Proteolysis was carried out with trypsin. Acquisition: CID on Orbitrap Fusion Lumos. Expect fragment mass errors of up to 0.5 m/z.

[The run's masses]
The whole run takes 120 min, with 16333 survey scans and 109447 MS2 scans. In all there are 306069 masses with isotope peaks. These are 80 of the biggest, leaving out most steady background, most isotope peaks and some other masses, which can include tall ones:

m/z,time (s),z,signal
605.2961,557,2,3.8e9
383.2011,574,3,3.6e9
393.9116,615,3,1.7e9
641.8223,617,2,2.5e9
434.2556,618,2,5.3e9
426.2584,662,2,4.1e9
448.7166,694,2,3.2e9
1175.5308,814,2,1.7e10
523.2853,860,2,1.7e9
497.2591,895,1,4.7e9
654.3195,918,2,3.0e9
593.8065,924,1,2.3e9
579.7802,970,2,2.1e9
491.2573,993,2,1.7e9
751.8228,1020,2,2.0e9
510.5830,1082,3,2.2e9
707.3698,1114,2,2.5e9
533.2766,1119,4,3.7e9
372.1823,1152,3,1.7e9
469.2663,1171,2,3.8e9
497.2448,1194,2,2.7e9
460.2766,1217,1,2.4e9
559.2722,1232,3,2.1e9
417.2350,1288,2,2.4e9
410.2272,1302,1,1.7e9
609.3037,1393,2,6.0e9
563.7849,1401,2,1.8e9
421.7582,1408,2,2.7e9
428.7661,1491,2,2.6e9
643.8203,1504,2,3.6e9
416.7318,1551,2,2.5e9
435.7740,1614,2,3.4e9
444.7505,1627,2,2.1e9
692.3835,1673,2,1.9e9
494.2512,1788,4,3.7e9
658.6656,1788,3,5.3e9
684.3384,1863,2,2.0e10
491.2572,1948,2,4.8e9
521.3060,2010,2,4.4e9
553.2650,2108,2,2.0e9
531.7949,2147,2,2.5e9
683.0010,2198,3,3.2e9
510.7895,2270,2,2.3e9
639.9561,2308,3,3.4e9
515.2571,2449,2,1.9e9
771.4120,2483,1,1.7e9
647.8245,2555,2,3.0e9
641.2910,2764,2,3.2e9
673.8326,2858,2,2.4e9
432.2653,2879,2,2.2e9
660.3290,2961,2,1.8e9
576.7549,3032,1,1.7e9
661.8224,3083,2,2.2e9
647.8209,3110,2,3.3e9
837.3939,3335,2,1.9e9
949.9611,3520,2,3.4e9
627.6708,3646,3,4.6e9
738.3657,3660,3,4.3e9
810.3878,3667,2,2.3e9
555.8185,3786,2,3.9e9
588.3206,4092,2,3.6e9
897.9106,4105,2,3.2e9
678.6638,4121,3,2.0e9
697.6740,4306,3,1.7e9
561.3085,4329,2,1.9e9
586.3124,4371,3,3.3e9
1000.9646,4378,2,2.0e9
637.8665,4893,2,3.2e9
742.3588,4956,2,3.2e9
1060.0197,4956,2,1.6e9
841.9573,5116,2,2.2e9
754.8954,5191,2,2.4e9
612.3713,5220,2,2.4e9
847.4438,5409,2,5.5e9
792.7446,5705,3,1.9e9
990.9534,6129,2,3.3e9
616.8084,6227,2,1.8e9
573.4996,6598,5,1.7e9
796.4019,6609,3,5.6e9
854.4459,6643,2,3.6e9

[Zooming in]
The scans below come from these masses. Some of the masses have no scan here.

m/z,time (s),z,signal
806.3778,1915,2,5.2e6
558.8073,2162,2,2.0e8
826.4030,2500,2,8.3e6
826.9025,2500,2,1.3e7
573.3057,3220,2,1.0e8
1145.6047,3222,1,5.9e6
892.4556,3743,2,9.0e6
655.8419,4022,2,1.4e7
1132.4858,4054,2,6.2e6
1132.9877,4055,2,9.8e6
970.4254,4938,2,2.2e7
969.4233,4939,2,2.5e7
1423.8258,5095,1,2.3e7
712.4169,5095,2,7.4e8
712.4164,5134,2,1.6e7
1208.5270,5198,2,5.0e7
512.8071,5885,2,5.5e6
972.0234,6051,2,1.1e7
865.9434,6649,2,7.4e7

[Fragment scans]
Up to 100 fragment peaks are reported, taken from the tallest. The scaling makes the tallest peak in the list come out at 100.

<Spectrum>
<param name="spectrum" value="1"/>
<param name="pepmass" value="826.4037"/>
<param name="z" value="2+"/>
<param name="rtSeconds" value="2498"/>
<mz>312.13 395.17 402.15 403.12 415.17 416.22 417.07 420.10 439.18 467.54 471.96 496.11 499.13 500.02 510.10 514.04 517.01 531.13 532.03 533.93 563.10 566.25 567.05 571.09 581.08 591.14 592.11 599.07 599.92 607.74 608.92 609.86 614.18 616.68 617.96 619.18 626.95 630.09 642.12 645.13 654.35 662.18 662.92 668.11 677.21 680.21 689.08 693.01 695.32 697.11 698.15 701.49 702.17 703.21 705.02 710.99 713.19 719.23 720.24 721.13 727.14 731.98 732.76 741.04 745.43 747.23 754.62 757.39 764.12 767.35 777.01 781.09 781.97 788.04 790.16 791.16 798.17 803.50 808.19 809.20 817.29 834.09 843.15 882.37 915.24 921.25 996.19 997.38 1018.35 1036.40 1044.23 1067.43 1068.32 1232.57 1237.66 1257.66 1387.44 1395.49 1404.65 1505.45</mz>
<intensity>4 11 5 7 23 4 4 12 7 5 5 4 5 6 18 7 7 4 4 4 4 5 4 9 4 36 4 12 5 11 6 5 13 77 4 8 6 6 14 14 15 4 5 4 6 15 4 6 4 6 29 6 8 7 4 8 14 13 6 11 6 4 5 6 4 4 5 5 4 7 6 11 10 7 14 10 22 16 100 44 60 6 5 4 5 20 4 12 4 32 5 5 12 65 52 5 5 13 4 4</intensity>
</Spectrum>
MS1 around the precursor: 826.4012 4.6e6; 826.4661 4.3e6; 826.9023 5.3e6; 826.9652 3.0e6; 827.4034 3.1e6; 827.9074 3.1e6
Fragment assignments: 395.17 (y_3), 402.15 (b_3-18), 403.12 (b_3-17), 420.10 (b_3), 499.13 (b_4-18), 500.02 (b_4-17), 517.01 (b_4), 591.14 (y_5), 592.11 (y_5 M+1), 599.07 (b_5-17), 599.92 (b_5-17 M+1), 607.74 (y_11-18^2+), 616.68 (y_11^2+), 698.15 (y_12^2+), 702.17 (y_6-17), 713.19 (b_6-18), 719.23 (y_6), 720.24 (y_6 M+1), 790.16 (a_7), 817.29 (p-18^2+), 915.24 (b_8-18), 921.25 (y_8), 1018.35 (y_9-18), 1036.40 (y_9), 1044.23 (b_9-17), 1232.57 (y_11), 1387.44 (b_12-17), 1395.49 (y_12), 1404.65 (b_12)
Proposed peptides:
1) QQYPVDSDQPVFTK, 0.99

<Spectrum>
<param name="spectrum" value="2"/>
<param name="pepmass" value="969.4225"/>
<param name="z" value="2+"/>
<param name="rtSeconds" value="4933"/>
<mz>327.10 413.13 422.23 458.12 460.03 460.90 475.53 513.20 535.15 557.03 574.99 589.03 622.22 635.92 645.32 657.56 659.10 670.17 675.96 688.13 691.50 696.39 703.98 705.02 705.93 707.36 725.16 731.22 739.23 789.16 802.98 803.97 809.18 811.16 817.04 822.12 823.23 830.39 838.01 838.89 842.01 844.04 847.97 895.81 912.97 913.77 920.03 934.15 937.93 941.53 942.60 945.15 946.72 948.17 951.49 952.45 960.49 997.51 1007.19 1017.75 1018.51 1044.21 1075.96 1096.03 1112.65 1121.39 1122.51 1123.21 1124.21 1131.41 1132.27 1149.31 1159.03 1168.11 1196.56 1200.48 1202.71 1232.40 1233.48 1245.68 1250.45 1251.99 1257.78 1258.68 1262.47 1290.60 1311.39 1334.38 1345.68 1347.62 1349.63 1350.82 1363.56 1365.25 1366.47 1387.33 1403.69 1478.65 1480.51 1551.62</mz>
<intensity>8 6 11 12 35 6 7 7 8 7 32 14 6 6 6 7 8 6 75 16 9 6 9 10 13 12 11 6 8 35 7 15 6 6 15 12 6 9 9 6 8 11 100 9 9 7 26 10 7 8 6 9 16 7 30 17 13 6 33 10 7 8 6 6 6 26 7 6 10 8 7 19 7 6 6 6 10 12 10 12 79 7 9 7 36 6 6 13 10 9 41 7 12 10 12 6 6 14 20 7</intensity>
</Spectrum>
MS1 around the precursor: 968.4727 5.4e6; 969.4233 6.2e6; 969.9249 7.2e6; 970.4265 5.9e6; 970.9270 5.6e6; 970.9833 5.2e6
Fragment assignments: 458.12 (b_5), 460.03 (y_3), 460.90 (y_3 M+1), 557.03 (y_4-18), 574.99 (y_4), 589.03 (b_6), 659.10 (y_5-17), 670.17 (b_7-18), 675.96 (y_5), 688.13 (b_7), 789.16 (y_6), 817.04 (b_8), 912.97 (y_16^2+), 920.03 (y_7), 960.49 (p-18^2+), 1007.19 (y_8), 1121.39 (y_9), 1122.51 (y_9 M+1), 1131.41 (b_11-18), 1149.31 (b_11), 1232.40 (y_10-18), 1233.48 (y_10-18 M+1), 1250.45 (y_10), 1262.47 (b_12), 1349.63 (y_11), 1350.82 (y_11 M+1), 1363.56 (b_13), 1478.65 (b_14), 1480.51 (y_12), 1551.62 (y_13)
Proposed peptides:
1) ISADAMVENSMITDGC[+125.0477]R, 0.99

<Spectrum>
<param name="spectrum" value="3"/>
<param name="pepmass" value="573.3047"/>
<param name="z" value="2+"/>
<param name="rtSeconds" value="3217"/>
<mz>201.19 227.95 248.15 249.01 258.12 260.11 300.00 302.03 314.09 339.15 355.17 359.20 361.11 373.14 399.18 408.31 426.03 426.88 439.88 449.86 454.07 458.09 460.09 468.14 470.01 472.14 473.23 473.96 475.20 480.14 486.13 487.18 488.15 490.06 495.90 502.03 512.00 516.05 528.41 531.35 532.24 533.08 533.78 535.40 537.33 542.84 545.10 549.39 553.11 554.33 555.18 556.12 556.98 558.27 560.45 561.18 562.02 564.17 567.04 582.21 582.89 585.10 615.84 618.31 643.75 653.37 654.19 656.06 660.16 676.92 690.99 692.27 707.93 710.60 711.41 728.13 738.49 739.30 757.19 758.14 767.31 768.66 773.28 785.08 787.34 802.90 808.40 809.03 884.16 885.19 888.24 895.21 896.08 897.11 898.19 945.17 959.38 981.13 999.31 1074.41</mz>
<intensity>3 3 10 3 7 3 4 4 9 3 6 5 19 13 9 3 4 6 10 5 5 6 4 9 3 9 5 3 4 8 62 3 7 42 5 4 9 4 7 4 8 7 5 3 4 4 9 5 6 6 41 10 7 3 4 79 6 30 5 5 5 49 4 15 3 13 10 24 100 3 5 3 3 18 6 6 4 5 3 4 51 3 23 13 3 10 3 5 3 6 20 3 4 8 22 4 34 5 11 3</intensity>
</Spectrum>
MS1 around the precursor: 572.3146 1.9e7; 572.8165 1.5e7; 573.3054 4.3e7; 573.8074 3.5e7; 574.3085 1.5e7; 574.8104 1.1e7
Fragment assignments: 248.15 (y_2), 361.11 (y_3), 373.14 (b_4), 468.14 (b_5-18), 472.14 (y_4-18), 486.13 (b_5), 487.18 (b_5 M+1), 490.06 (y_4), 561.18 (y_5), 562.02 (y_5 M+1), 564.17 (p-18^2+), 567.04 (b_6-18), 585.10 (b_6), 656.06 (b_7), 660.16 (y_6), 767.31 (b_8-18), 773.28 (y_7), 785.08 (b_8), 888.24 (y_8), 898.19 (b_9), 959.38 (y_9), 999.31 (b_10), 1074.41 (y_10)
Proposed peptides:
1) ADADLVAEITK, 0.99

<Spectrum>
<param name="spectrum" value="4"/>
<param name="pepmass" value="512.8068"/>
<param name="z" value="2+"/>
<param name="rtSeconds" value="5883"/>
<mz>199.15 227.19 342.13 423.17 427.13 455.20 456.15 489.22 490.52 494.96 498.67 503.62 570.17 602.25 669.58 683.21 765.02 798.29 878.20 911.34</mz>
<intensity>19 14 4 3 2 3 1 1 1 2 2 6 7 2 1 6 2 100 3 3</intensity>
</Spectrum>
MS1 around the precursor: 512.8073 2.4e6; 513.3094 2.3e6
Fragment assignments: 199.15 (a_2), 227.19 (b_2), 423.17 (y_3), 455.20 (b_4), 456.15 (b_4 M+1), 503.62 (p-18^2+), 570.17 (y_4), 602.25 (b_5), 683.21 (y_5), 798.29 (y_6), 878.20 (b_7), 911.34 (y_7)
Proposed peptides:
1) LIDLFYLK, 0.99

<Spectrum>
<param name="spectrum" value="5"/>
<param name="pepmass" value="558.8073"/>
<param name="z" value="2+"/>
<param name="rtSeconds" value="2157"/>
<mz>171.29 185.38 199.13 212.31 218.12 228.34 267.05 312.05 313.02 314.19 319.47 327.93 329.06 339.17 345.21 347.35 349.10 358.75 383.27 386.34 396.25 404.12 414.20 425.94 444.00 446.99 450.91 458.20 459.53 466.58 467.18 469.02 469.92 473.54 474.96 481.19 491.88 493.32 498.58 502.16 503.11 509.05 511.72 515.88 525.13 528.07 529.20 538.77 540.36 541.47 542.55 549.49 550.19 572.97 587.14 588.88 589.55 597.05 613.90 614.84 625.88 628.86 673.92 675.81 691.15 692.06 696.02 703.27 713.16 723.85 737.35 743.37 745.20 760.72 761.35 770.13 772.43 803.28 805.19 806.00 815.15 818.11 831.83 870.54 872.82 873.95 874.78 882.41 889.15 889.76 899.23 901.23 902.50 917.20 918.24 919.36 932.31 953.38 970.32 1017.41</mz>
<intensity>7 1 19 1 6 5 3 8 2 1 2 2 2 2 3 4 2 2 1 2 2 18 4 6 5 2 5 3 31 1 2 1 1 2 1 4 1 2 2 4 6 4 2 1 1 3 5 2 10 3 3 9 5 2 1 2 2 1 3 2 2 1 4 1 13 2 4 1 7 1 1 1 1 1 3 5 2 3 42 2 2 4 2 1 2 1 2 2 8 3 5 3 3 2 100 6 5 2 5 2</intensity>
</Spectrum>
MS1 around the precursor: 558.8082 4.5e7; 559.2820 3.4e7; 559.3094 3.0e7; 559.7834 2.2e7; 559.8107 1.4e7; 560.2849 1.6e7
Fragment assignments: 199.13 (b_2), 218.12 (y_2), 312.05 (b_3), 329.06 (y_3-18), 404.12 (y_4), 425.94 (b_4), 459.53 (y_9^2+), 503.11 (y_5), 549.49 (p-18^2+), 691.15 (y_7), 692.06 (y_7 M+1), 713.16 (b_7), 770.13 (b_8), 805.19 (y_8), 806.00 (y_8 M+1), 899.23 (b_9), 901.23 (y_9-17), 918.24 (y_9), 919.36 (y_9 M+1), 953.38 (b_10-17), 970.32 (b_10)
Proposed peptides:
1) VVINMGVGEAK, 0.99

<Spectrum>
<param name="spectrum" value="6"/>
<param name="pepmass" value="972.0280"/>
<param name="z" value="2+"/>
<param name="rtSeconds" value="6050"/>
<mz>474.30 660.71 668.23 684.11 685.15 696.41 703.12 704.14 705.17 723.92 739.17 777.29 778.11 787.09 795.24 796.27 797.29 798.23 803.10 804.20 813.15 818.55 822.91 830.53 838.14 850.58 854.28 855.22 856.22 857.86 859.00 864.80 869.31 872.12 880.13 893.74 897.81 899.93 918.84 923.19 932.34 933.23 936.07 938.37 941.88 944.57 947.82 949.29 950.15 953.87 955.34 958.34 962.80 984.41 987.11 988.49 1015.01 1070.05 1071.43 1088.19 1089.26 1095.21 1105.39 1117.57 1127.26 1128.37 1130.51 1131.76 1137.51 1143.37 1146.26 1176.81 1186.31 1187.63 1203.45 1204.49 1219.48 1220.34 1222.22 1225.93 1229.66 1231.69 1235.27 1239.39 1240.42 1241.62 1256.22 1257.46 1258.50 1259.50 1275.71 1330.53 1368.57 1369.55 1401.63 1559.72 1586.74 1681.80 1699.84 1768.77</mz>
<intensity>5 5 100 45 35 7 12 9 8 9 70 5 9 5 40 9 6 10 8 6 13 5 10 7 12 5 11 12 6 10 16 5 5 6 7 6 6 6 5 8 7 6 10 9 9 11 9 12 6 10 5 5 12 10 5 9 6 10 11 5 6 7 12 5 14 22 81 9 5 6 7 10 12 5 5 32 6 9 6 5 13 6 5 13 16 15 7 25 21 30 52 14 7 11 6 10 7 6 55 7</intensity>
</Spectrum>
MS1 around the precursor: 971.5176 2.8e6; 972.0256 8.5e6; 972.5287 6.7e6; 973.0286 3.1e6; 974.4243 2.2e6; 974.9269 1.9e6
Fragment assignments: 668.23 (y_6), 696.41 (b_8-18), 739.17 (y_7), 795.24 (b_9-18), 813.15 (b_9), 838.14 (y_8), 958.34 (b_10-18), 962.80 (p-18^2+), 1105.39 (b_11), 1130.51 (y_10), 1204.49 (b_12), 1229.66 (y_11), 1257.46 (b_13-18), 1275.71 (b_13), 1330.53 (y_12), 1401.63 (y_13), 1559.72 (y_15), 1586.74 (b_16), 1681.80 (b_17-18), 1699.84 (b_17), 1768.77 (a_18)
Proposed peptides:
1) GNIVSAATVYEVAPVDIPK, 0.99

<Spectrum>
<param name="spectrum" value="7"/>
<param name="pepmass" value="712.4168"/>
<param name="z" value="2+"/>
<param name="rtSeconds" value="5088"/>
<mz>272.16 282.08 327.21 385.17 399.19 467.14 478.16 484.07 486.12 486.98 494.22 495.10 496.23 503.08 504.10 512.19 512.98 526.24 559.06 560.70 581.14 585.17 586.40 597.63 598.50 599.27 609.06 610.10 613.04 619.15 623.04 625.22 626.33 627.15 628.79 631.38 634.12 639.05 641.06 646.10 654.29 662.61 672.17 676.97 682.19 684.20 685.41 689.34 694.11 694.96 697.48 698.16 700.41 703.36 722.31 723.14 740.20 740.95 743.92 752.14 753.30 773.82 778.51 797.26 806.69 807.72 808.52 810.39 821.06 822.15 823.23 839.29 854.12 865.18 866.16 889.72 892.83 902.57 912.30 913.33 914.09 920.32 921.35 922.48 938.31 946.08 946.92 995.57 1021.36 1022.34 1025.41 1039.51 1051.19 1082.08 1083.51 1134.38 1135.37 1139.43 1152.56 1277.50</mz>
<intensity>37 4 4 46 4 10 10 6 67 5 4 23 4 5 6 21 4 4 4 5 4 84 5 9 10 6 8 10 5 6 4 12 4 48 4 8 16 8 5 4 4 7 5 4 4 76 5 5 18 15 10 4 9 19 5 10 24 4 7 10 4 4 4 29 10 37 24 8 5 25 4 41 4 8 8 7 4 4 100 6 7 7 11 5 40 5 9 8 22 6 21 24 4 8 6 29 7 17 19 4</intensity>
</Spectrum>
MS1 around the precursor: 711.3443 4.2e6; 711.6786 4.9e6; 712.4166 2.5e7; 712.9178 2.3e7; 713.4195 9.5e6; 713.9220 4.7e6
Fragment assignments: 272.16 (y_2), 385.17 (y_3), 484.07 (a_5), 486.12 (y_4), 486.98 (y_4 M+1), 494.22 (b_5-18), 495.10 (b_5-17), 496.23 (b_5-17 M+1), 512.19 (b_5), 585.17 (y_5), 609.06 (b_6-18), 610.10 (b_6-17), 627.15 (b_6), 634.12 (y_11^2+), 684.20 (y_6), 703.36 (p-18^2+), 722.31 (b_7-18), 723.14 (b_7-17), 740.20 (b_7), 797.26 (y_7), 822.15 (b_8-17), 823.23 (b_8-17 M+1), 839.29 (b_8), 912.30 (y_8), 913.33 (y_8 M+1), 920.32 (b_9-18), 921.35 (b_9-17), 922.48 (b_9-17 M+1), 938.31 (b_9), 1021.36 (b_10-18), 1025.41 (y_9), 1039.51 (b_10), 1134.38 (b_11-18), 1139.43 (y_10), 1152.56 (b_11)
Proposed peptides:
1) VGQNLDIVVTLPR, 0.99

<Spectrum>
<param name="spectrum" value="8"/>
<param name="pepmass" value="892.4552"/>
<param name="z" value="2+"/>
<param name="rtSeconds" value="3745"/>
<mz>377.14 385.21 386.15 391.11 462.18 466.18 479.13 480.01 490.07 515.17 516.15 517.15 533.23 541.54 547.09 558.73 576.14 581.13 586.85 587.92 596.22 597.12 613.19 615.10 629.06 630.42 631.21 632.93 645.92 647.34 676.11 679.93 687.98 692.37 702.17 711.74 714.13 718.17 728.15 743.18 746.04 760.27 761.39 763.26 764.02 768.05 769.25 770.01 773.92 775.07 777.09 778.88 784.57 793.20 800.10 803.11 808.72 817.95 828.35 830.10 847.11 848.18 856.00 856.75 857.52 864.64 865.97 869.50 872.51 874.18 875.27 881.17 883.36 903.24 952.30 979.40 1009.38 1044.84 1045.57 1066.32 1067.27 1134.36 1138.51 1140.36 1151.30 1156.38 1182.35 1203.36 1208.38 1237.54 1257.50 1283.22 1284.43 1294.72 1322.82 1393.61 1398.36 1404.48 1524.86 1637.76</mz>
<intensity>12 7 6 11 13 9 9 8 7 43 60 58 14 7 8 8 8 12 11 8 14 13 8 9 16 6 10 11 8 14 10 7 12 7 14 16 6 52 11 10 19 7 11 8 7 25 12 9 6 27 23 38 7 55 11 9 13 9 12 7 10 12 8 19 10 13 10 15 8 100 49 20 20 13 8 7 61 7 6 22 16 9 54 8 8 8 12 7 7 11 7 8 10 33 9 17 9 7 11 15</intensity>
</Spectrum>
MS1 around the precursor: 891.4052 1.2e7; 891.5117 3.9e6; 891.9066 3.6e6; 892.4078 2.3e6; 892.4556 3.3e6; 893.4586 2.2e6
Fragment assignments: 391.11 (y_3), 462.18 (y_4), 490.07 (b_4), 515.17 (y_5-18), 516.15 (y_5-17), 533.23 (y_5), 547.09 (b_5), 711.74 (y_14^2+), 718.17 (y_7), 775.07 (b_7), 793.20 (y_15^2+), 881.17 (y_8), 883.36 (p-18^2+), 903.24 (b_9), 952.30 (y_9), 1009.38 (y_10), 1066.32 (b_10), 1067.27 (b_10 M+1), 1138.51 (y_11), 1237.54 (y_12), 1294.72 (y_13), 1393.61 (b_14), 1404.48 (y_14-18), 1637.76 (b_16)
Proposed peptides:
1) VVYQGVEGAYGQAAMLK, 0.99

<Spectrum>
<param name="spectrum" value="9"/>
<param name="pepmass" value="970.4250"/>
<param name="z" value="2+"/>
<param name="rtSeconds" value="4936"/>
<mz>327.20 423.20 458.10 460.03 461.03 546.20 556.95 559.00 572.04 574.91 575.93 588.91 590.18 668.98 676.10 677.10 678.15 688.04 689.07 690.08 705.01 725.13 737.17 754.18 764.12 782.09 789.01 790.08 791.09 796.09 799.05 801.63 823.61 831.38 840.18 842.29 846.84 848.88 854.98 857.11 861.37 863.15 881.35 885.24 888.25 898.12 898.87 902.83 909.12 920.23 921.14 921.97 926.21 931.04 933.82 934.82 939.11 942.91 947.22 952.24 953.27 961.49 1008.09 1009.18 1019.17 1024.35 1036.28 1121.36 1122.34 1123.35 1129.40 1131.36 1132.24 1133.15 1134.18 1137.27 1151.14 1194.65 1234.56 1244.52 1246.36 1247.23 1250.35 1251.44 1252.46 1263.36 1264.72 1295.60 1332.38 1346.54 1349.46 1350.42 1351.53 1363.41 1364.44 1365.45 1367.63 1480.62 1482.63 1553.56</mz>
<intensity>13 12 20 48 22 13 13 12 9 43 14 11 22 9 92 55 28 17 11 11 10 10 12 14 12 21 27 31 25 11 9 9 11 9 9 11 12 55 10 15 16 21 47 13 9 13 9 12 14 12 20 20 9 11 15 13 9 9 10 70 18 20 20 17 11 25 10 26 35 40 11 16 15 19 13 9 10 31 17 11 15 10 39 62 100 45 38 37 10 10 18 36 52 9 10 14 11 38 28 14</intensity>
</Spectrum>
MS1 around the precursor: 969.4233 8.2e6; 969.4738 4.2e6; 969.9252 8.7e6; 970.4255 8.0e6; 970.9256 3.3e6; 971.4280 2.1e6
Fragment assignments: 458.10 (b_5), 460.03 (y_3), 574.91 (y_4), 575.93 (y_4 M+1), 676.10 (y_5), 688.04 (b_7), 920.23 (y_7), 1121.36 (y_9), 1131.36 (b_11-18), 1244.52 (b_12-18), 1250.35 (y_10), 1332.38 (y_11-17), 1349.46 (y_11), 1363.41 (b_13), 1480.62 (y_12)
Proposed peptides:
1) ISADAMVENSMITDGC[+125.0477]R via the M+2 peak, 0.98

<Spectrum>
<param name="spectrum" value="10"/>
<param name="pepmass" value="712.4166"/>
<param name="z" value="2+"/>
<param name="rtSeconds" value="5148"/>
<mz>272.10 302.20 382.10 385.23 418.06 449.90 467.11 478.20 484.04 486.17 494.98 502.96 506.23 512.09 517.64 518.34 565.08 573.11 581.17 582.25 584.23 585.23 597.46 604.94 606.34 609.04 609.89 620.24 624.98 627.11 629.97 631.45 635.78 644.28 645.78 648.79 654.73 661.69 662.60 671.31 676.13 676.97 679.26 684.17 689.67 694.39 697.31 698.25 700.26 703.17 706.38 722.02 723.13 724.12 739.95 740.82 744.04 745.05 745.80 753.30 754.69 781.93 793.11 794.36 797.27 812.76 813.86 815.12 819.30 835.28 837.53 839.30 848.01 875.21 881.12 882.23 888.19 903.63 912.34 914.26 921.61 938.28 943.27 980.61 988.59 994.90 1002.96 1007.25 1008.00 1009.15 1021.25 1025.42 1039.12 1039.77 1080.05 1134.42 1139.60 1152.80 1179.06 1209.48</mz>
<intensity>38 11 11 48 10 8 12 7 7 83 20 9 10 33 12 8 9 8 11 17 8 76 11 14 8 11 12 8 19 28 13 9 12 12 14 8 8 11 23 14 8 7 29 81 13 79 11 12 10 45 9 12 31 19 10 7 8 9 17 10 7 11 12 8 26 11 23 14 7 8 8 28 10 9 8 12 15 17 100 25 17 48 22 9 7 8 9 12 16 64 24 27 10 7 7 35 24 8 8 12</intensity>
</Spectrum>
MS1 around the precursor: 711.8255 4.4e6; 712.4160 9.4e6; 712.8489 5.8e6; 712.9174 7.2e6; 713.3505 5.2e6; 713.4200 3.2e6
Same precursor as scan 7. Shared peaks include that scan's y_3, y_4, y_5, y_6, y_7, y_8, y_9 and y_10.
Fragment assignments: 272.10 (y_2), 385.23 (y_3), 484.04 (a_5), 486.17 (y_4), 512.09 (b_5), 585.23 (y_5), 627.11 (b_6), 684.17 (y_6), 703.17 (p-18^2+), 797.27 (y_7), 839.30 (b_8), 912.34 (y_8), 938.28 (b_9), 1025.42 (y_9), 1134.42 (b_11-18), 1139.60 (y_10)
Proposed peptides:
1) VGQNLDIVVTLPR, 0.99

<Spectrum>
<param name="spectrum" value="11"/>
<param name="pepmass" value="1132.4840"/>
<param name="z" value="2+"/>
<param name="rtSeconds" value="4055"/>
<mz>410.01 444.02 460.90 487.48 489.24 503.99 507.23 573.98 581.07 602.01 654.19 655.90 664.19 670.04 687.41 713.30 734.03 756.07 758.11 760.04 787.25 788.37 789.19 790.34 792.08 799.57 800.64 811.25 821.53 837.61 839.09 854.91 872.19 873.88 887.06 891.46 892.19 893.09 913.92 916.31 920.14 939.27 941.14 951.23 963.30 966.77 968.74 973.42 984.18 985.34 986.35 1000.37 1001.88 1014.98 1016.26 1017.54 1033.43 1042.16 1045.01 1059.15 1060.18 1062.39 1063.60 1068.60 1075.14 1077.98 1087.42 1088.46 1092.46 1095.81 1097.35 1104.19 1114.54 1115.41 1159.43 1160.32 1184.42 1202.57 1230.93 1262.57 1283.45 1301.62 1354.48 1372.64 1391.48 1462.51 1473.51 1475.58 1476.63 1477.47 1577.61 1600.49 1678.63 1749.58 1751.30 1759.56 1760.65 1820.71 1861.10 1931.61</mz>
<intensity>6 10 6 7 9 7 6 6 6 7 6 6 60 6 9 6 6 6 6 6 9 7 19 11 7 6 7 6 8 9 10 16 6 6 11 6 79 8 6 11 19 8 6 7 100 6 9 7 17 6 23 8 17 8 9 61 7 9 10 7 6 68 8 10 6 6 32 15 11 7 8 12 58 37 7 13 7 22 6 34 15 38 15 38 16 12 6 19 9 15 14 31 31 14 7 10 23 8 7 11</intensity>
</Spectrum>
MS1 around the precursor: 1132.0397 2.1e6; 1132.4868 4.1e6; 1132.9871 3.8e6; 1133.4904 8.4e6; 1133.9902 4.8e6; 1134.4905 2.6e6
Fragment assignments: 444.02 (b_5), 664.19 (y_6), 687.41 (b_8 or y_12-18^2+), 789.19 (y_14^2+), 892.19 (y_7), 893.09 (y_7 M+1), 963.30 (y_8), 968.74 (y_18^2+), 984.18 (b_11-18), 985.34 (b_11-18 M+1), 1062.39 (y_9), 1184.42 (b_13-18), 1202.57 (b_13), 1262.57 (y_11), 1283.45 (b_14-18), 1301.62 (b_14), 1354.48 (b_15-18), 1372.64 (b_15), 1391.48 (y_12), 1462.51 (y_13), 1577.61 (y_14), 1600.49 (b_16), 1678.63 (y_15), 1749.58 (y_16), 1820.71 (y_17), 1931.61 (b_19)
Proposed peptides:
1) AAGEDAATDAEEAVAC[+125.0477]PYAEGK, 0.99

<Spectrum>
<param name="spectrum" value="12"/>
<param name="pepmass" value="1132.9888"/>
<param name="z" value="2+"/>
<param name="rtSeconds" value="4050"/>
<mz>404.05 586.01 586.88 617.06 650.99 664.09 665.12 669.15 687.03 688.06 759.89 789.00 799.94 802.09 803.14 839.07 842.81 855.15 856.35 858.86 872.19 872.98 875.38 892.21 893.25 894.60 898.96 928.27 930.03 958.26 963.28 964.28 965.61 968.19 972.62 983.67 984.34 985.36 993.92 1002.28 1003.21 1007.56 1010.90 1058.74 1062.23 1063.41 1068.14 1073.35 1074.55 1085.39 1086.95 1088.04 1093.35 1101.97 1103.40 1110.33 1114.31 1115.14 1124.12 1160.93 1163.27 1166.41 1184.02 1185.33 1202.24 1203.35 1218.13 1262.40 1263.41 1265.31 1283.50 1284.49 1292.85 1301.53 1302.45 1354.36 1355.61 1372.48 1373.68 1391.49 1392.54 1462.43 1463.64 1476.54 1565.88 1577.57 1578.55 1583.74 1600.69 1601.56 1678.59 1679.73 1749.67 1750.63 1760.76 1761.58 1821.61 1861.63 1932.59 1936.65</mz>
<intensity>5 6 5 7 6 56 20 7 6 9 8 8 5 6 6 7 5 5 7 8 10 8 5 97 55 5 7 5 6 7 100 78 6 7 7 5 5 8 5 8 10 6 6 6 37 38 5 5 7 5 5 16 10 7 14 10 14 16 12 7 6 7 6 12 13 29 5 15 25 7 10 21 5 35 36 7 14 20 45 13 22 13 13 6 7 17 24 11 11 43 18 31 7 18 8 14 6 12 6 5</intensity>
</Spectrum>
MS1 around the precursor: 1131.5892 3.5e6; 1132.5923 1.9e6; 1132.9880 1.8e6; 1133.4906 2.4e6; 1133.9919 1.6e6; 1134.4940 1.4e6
Fragment assignments: 404.05 (y_4), 586.01 (b_7), 664.09 (y_6), 665.12 (y_6 M+1), 669.15 (b_8-18), 802.09 (b_9), 855.15 (b_10-18), 892.21 (y_7), 893.25 (y_7 M+1), 963.28 (y_8), 964.28 (y_8 M+1), 968.19 (y_18^2+), 984.34 (b_11-18), 1002.28 (b_11), 1062.23 (y_9), 1088.04 (y_21-18^2+), 1124.12 (p-17^2+), 1202.24 (b_13), 1262.40 (y_11), 1283.50 (b_14-18), 1301.53 (b_14), 1302.45 (b_14 M+1), 1354.36 (b_15-18), 1372.48 (b_15), 1391.49 (y_12), 1462.43 (y_13), 1577.57 (y_14), 1678.59 (y_15), 1749.67 (y_16)
Proposed peptides:
1) AAGEDAATDAEEAVAC[+125.0477]PYAEGK via the M+1 peak, 0.99

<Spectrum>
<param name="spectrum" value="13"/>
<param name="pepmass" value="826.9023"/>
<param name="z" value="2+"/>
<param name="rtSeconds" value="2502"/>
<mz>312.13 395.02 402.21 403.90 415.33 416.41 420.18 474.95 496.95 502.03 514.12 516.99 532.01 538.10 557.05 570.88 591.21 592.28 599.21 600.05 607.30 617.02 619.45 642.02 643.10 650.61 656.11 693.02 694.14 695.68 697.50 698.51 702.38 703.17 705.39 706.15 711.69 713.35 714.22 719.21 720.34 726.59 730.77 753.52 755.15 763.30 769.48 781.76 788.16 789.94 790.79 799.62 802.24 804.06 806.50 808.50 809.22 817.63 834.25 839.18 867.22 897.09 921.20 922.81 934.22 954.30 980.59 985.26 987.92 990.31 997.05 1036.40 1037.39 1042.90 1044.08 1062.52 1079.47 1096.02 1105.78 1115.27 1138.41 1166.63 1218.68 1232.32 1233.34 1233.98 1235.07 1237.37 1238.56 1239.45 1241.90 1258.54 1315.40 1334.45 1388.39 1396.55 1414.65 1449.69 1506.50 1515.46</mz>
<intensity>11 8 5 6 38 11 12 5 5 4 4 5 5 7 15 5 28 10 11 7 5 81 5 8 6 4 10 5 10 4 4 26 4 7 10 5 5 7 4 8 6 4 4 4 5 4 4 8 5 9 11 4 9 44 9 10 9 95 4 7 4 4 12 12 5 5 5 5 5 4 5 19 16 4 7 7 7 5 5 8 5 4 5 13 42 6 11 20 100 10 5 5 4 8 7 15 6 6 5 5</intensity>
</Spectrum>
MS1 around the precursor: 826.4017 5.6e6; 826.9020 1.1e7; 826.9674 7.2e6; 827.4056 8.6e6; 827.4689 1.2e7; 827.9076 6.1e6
Fragment assignments: 395.02 (y_3), 420.18 (b_3), 516.99 (b_4), 591.21 (y_5), 592.28 (y_5 M+1), 599.21 (b_5-17), 617.02 (y_11^2+), 698.51 (y_12^2+), 703.17 (a_6), 713.35 (b_6-18), 719.21 (y_6), 817.63 (p-18^2+), 834.25 (y_7), 921.20 (y_8), 1036.40 (y_9), 1037.39 (y_9 M+1), 1232.32 (y_11), 1506.50 (y_13-17)
Proposed peptides:
1) QQYPVDSDQPVFTK via the M+1 peak, 0.90
2) QQYPVDSDQ[+0.9840]PVFTK, 0.10
Deamidation and a 13C precursor both add about 1 Da.

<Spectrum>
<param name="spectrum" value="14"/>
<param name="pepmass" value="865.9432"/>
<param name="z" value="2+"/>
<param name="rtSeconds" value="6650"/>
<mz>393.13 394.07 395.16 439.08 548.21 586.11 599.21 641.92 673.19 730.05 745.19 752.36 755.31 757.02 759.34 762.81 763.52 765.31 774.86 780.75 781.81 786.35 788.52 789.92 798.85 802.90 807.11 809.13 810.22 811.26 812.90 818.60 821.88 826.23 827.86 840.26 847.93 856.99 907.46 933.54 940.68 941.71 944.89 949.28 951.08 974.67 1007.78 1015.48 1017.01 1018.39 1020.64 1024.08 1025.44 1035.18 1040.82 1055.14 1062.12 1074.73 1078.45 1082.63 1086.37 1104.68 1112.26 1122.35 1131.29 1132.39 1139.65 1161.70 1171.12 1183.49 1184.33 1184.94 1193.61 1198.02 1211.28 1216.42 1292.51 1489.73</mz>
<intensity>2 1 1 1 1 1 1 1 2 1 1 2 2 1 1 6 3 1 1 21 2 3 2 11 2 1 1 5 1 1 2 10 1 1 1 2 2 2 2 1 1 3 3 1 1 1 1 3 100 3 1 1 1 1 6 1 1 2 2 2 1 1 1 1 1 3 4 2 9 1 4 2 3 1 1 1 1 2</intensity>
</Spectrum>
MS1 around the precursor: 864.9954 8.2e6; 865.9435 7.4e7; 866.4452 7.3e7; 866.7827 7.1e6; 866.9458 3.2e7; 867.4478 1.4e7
Fragment assignments: 786.35 (y_7), 856.99 (p-18^2+), 1193.61 (y_10)
Proposed peptides:
1) LPC[+125.0477]VEDYLSAILNR, 0.90

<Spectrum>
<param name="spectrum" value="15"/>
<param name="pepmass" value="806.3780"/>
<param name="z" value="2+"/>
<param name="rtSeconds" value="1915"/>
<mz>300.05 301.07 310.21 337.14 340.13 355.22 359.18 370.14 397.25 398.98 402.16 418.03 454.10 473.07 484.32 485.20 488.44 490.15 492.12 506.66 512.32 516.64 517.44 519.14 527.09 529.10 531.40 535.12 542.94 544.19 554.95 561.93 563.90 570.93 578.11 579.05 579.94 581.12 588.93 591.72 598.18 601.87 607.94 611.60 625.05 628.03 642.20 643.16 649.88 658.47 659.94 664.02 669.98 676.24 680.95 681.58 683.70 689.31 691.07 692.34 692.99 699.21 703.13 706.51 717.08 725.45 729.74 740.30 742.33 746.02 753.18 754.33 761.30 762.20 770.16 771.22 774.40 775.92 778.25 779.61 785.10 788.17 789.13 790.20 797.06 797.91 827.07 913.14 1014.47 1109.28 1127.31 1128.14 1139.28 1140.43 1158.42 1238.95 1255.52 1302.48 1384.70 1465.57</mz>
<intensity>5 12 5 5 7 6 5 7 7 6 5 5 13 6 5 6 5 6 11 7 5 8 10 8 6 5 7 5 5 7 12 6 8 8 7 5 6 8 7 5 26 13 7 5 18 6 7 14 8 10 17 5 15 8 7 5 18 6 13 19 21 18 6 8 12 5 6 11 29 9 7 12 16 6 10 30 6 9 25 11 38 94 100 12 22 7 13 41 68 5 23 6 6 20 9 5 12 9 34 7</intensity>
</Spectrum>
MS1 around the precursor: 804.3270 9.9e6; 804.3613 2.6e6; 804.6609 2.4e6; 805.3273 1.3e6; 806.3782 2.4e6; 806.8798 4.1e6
Fragment assignments: 340.13 (b_3-17), 454.10 (y_4), 485.20 (b_4), 554.95 (y_5), 581.12 (b_5-17), 598.18 (b_5), 669.98 (y_6), 692.99 (y_12^2+), 699.21 (b_6), 785.10 (y_7), 797.06 (p-18^2+), 827.07 (b_7), 913.14 (y_8), 1014.47 (y_9), 1109.28 (y_10-18), 1127.31 (y_10), 1128.14 (y_10 M+1), 1140.43 (b_10-18), 1158.42 (b_10), 1255.52 (y_11), 1302.48 (b_12), 1384.70 (y_12), 1465.57 (b_13)
Proposed peptides:
1) NIEQLTQDDTGSYK, 0.99

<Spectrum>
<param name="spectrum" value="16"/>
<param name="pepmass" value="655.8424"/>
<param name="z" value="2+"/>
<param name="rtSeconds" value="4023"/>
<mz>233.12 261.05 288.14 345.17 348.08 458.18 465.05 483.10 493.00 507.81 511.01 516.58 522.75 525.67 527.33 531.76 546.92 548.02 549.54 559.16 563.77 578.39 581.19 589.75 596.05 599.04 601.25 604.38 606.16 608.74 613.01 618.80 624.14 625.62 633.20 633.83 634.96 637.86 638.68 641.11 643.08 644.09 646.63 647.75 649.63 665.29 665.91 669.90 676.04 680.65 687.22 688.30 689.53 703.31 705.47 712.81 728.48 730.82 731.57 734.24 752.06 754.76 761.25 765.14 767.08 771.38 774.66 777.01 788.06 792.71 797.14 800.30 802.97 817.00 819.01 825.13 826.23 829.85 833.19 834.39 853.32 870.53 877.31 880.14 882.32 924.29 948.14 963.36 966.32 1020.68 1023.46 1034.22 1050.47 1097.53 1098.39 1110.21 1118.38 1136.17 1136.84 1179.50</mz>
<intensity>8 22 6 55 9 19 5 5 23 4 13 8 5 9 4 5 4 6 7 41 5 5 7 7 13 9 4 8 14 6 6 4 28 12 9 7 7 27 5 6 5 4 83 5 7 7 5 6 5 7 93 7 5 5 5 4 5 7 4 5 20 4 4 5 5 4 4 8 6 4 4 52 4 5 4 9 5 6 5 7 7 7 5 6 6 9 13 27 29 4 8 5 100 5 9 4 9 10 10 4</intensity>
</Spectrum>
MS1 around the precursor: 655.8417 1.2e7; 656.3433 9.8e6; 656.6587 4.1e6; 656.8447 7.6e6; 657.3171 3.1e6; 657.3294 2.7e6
Fragment assignments: 261.05 (b_2), 288.14 (y_2), 345.17 (y_3), 348.08 (b_3), 458.18 (y_4), 483.10 (a_4), 493.00 (b_4-18), 511.01 (b_4), 525.67 (y_9^2+), 559.16 (y_5), 596.05 (a_5), 606.16 (b_5-18), 624.14 (b_5), 646.63 (p-18^2+), 687.22 (y_6), 688.30 (y_6 M+1), 734.24 (b_6-18), 752.06 (b_6), 800.30 (y_7), 853.32 (b_7), 963.36 (y_8), 966.32 (b_8), 1023.46 (b_9), 1050.47 (y_9), 1118.38 (b_10-18), 1179.50 (y_10)
Proposed peptides:
1) MESYIQTLGIR, 0.99

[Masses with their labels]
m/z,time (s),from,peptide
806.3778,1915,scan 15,NIEQLTQDDTGSYK
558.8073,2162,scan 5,VVINMGVGEAK
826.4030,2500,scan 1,QQYPVDSDQPVFTK
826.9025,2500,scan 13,QQYPVDSDQPVFTK via the M+1 peak
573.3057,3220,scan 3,ADADLVAEITK
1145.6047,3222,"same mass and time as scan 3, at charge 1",ADADLVAEITK
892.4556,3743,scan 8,VVYQGVEGAYGQAAMLK
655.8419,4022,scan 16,MESYIQTLGIR
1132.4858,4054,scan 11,AAGEDAATDAEEAVAC[+125.0477]PYAEGK
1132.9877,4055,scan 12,AAGEDAATDAEEAVAC[+125.0477]PYAEGK via the M+1 peak
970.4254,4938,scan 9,ISADAMVENSMITDGC[+125.0477]R via the M+2 peak
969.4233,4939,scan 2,ISADAMVENSMITDGC[+125.0477]R
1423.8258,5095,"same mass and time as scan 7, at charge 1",VGQNLDIVVTLPR
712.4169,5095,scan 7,VGQNLDIVVTLPR
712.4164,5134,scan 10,VGQNLDIVVTLPR
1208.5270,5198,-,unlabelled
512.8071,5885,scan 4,LIDLFYLK
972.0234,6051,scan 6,GNIVSAATVYEVAPVDIPK
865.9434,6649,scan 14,LPC[+125.0477]VEDYLSAILNR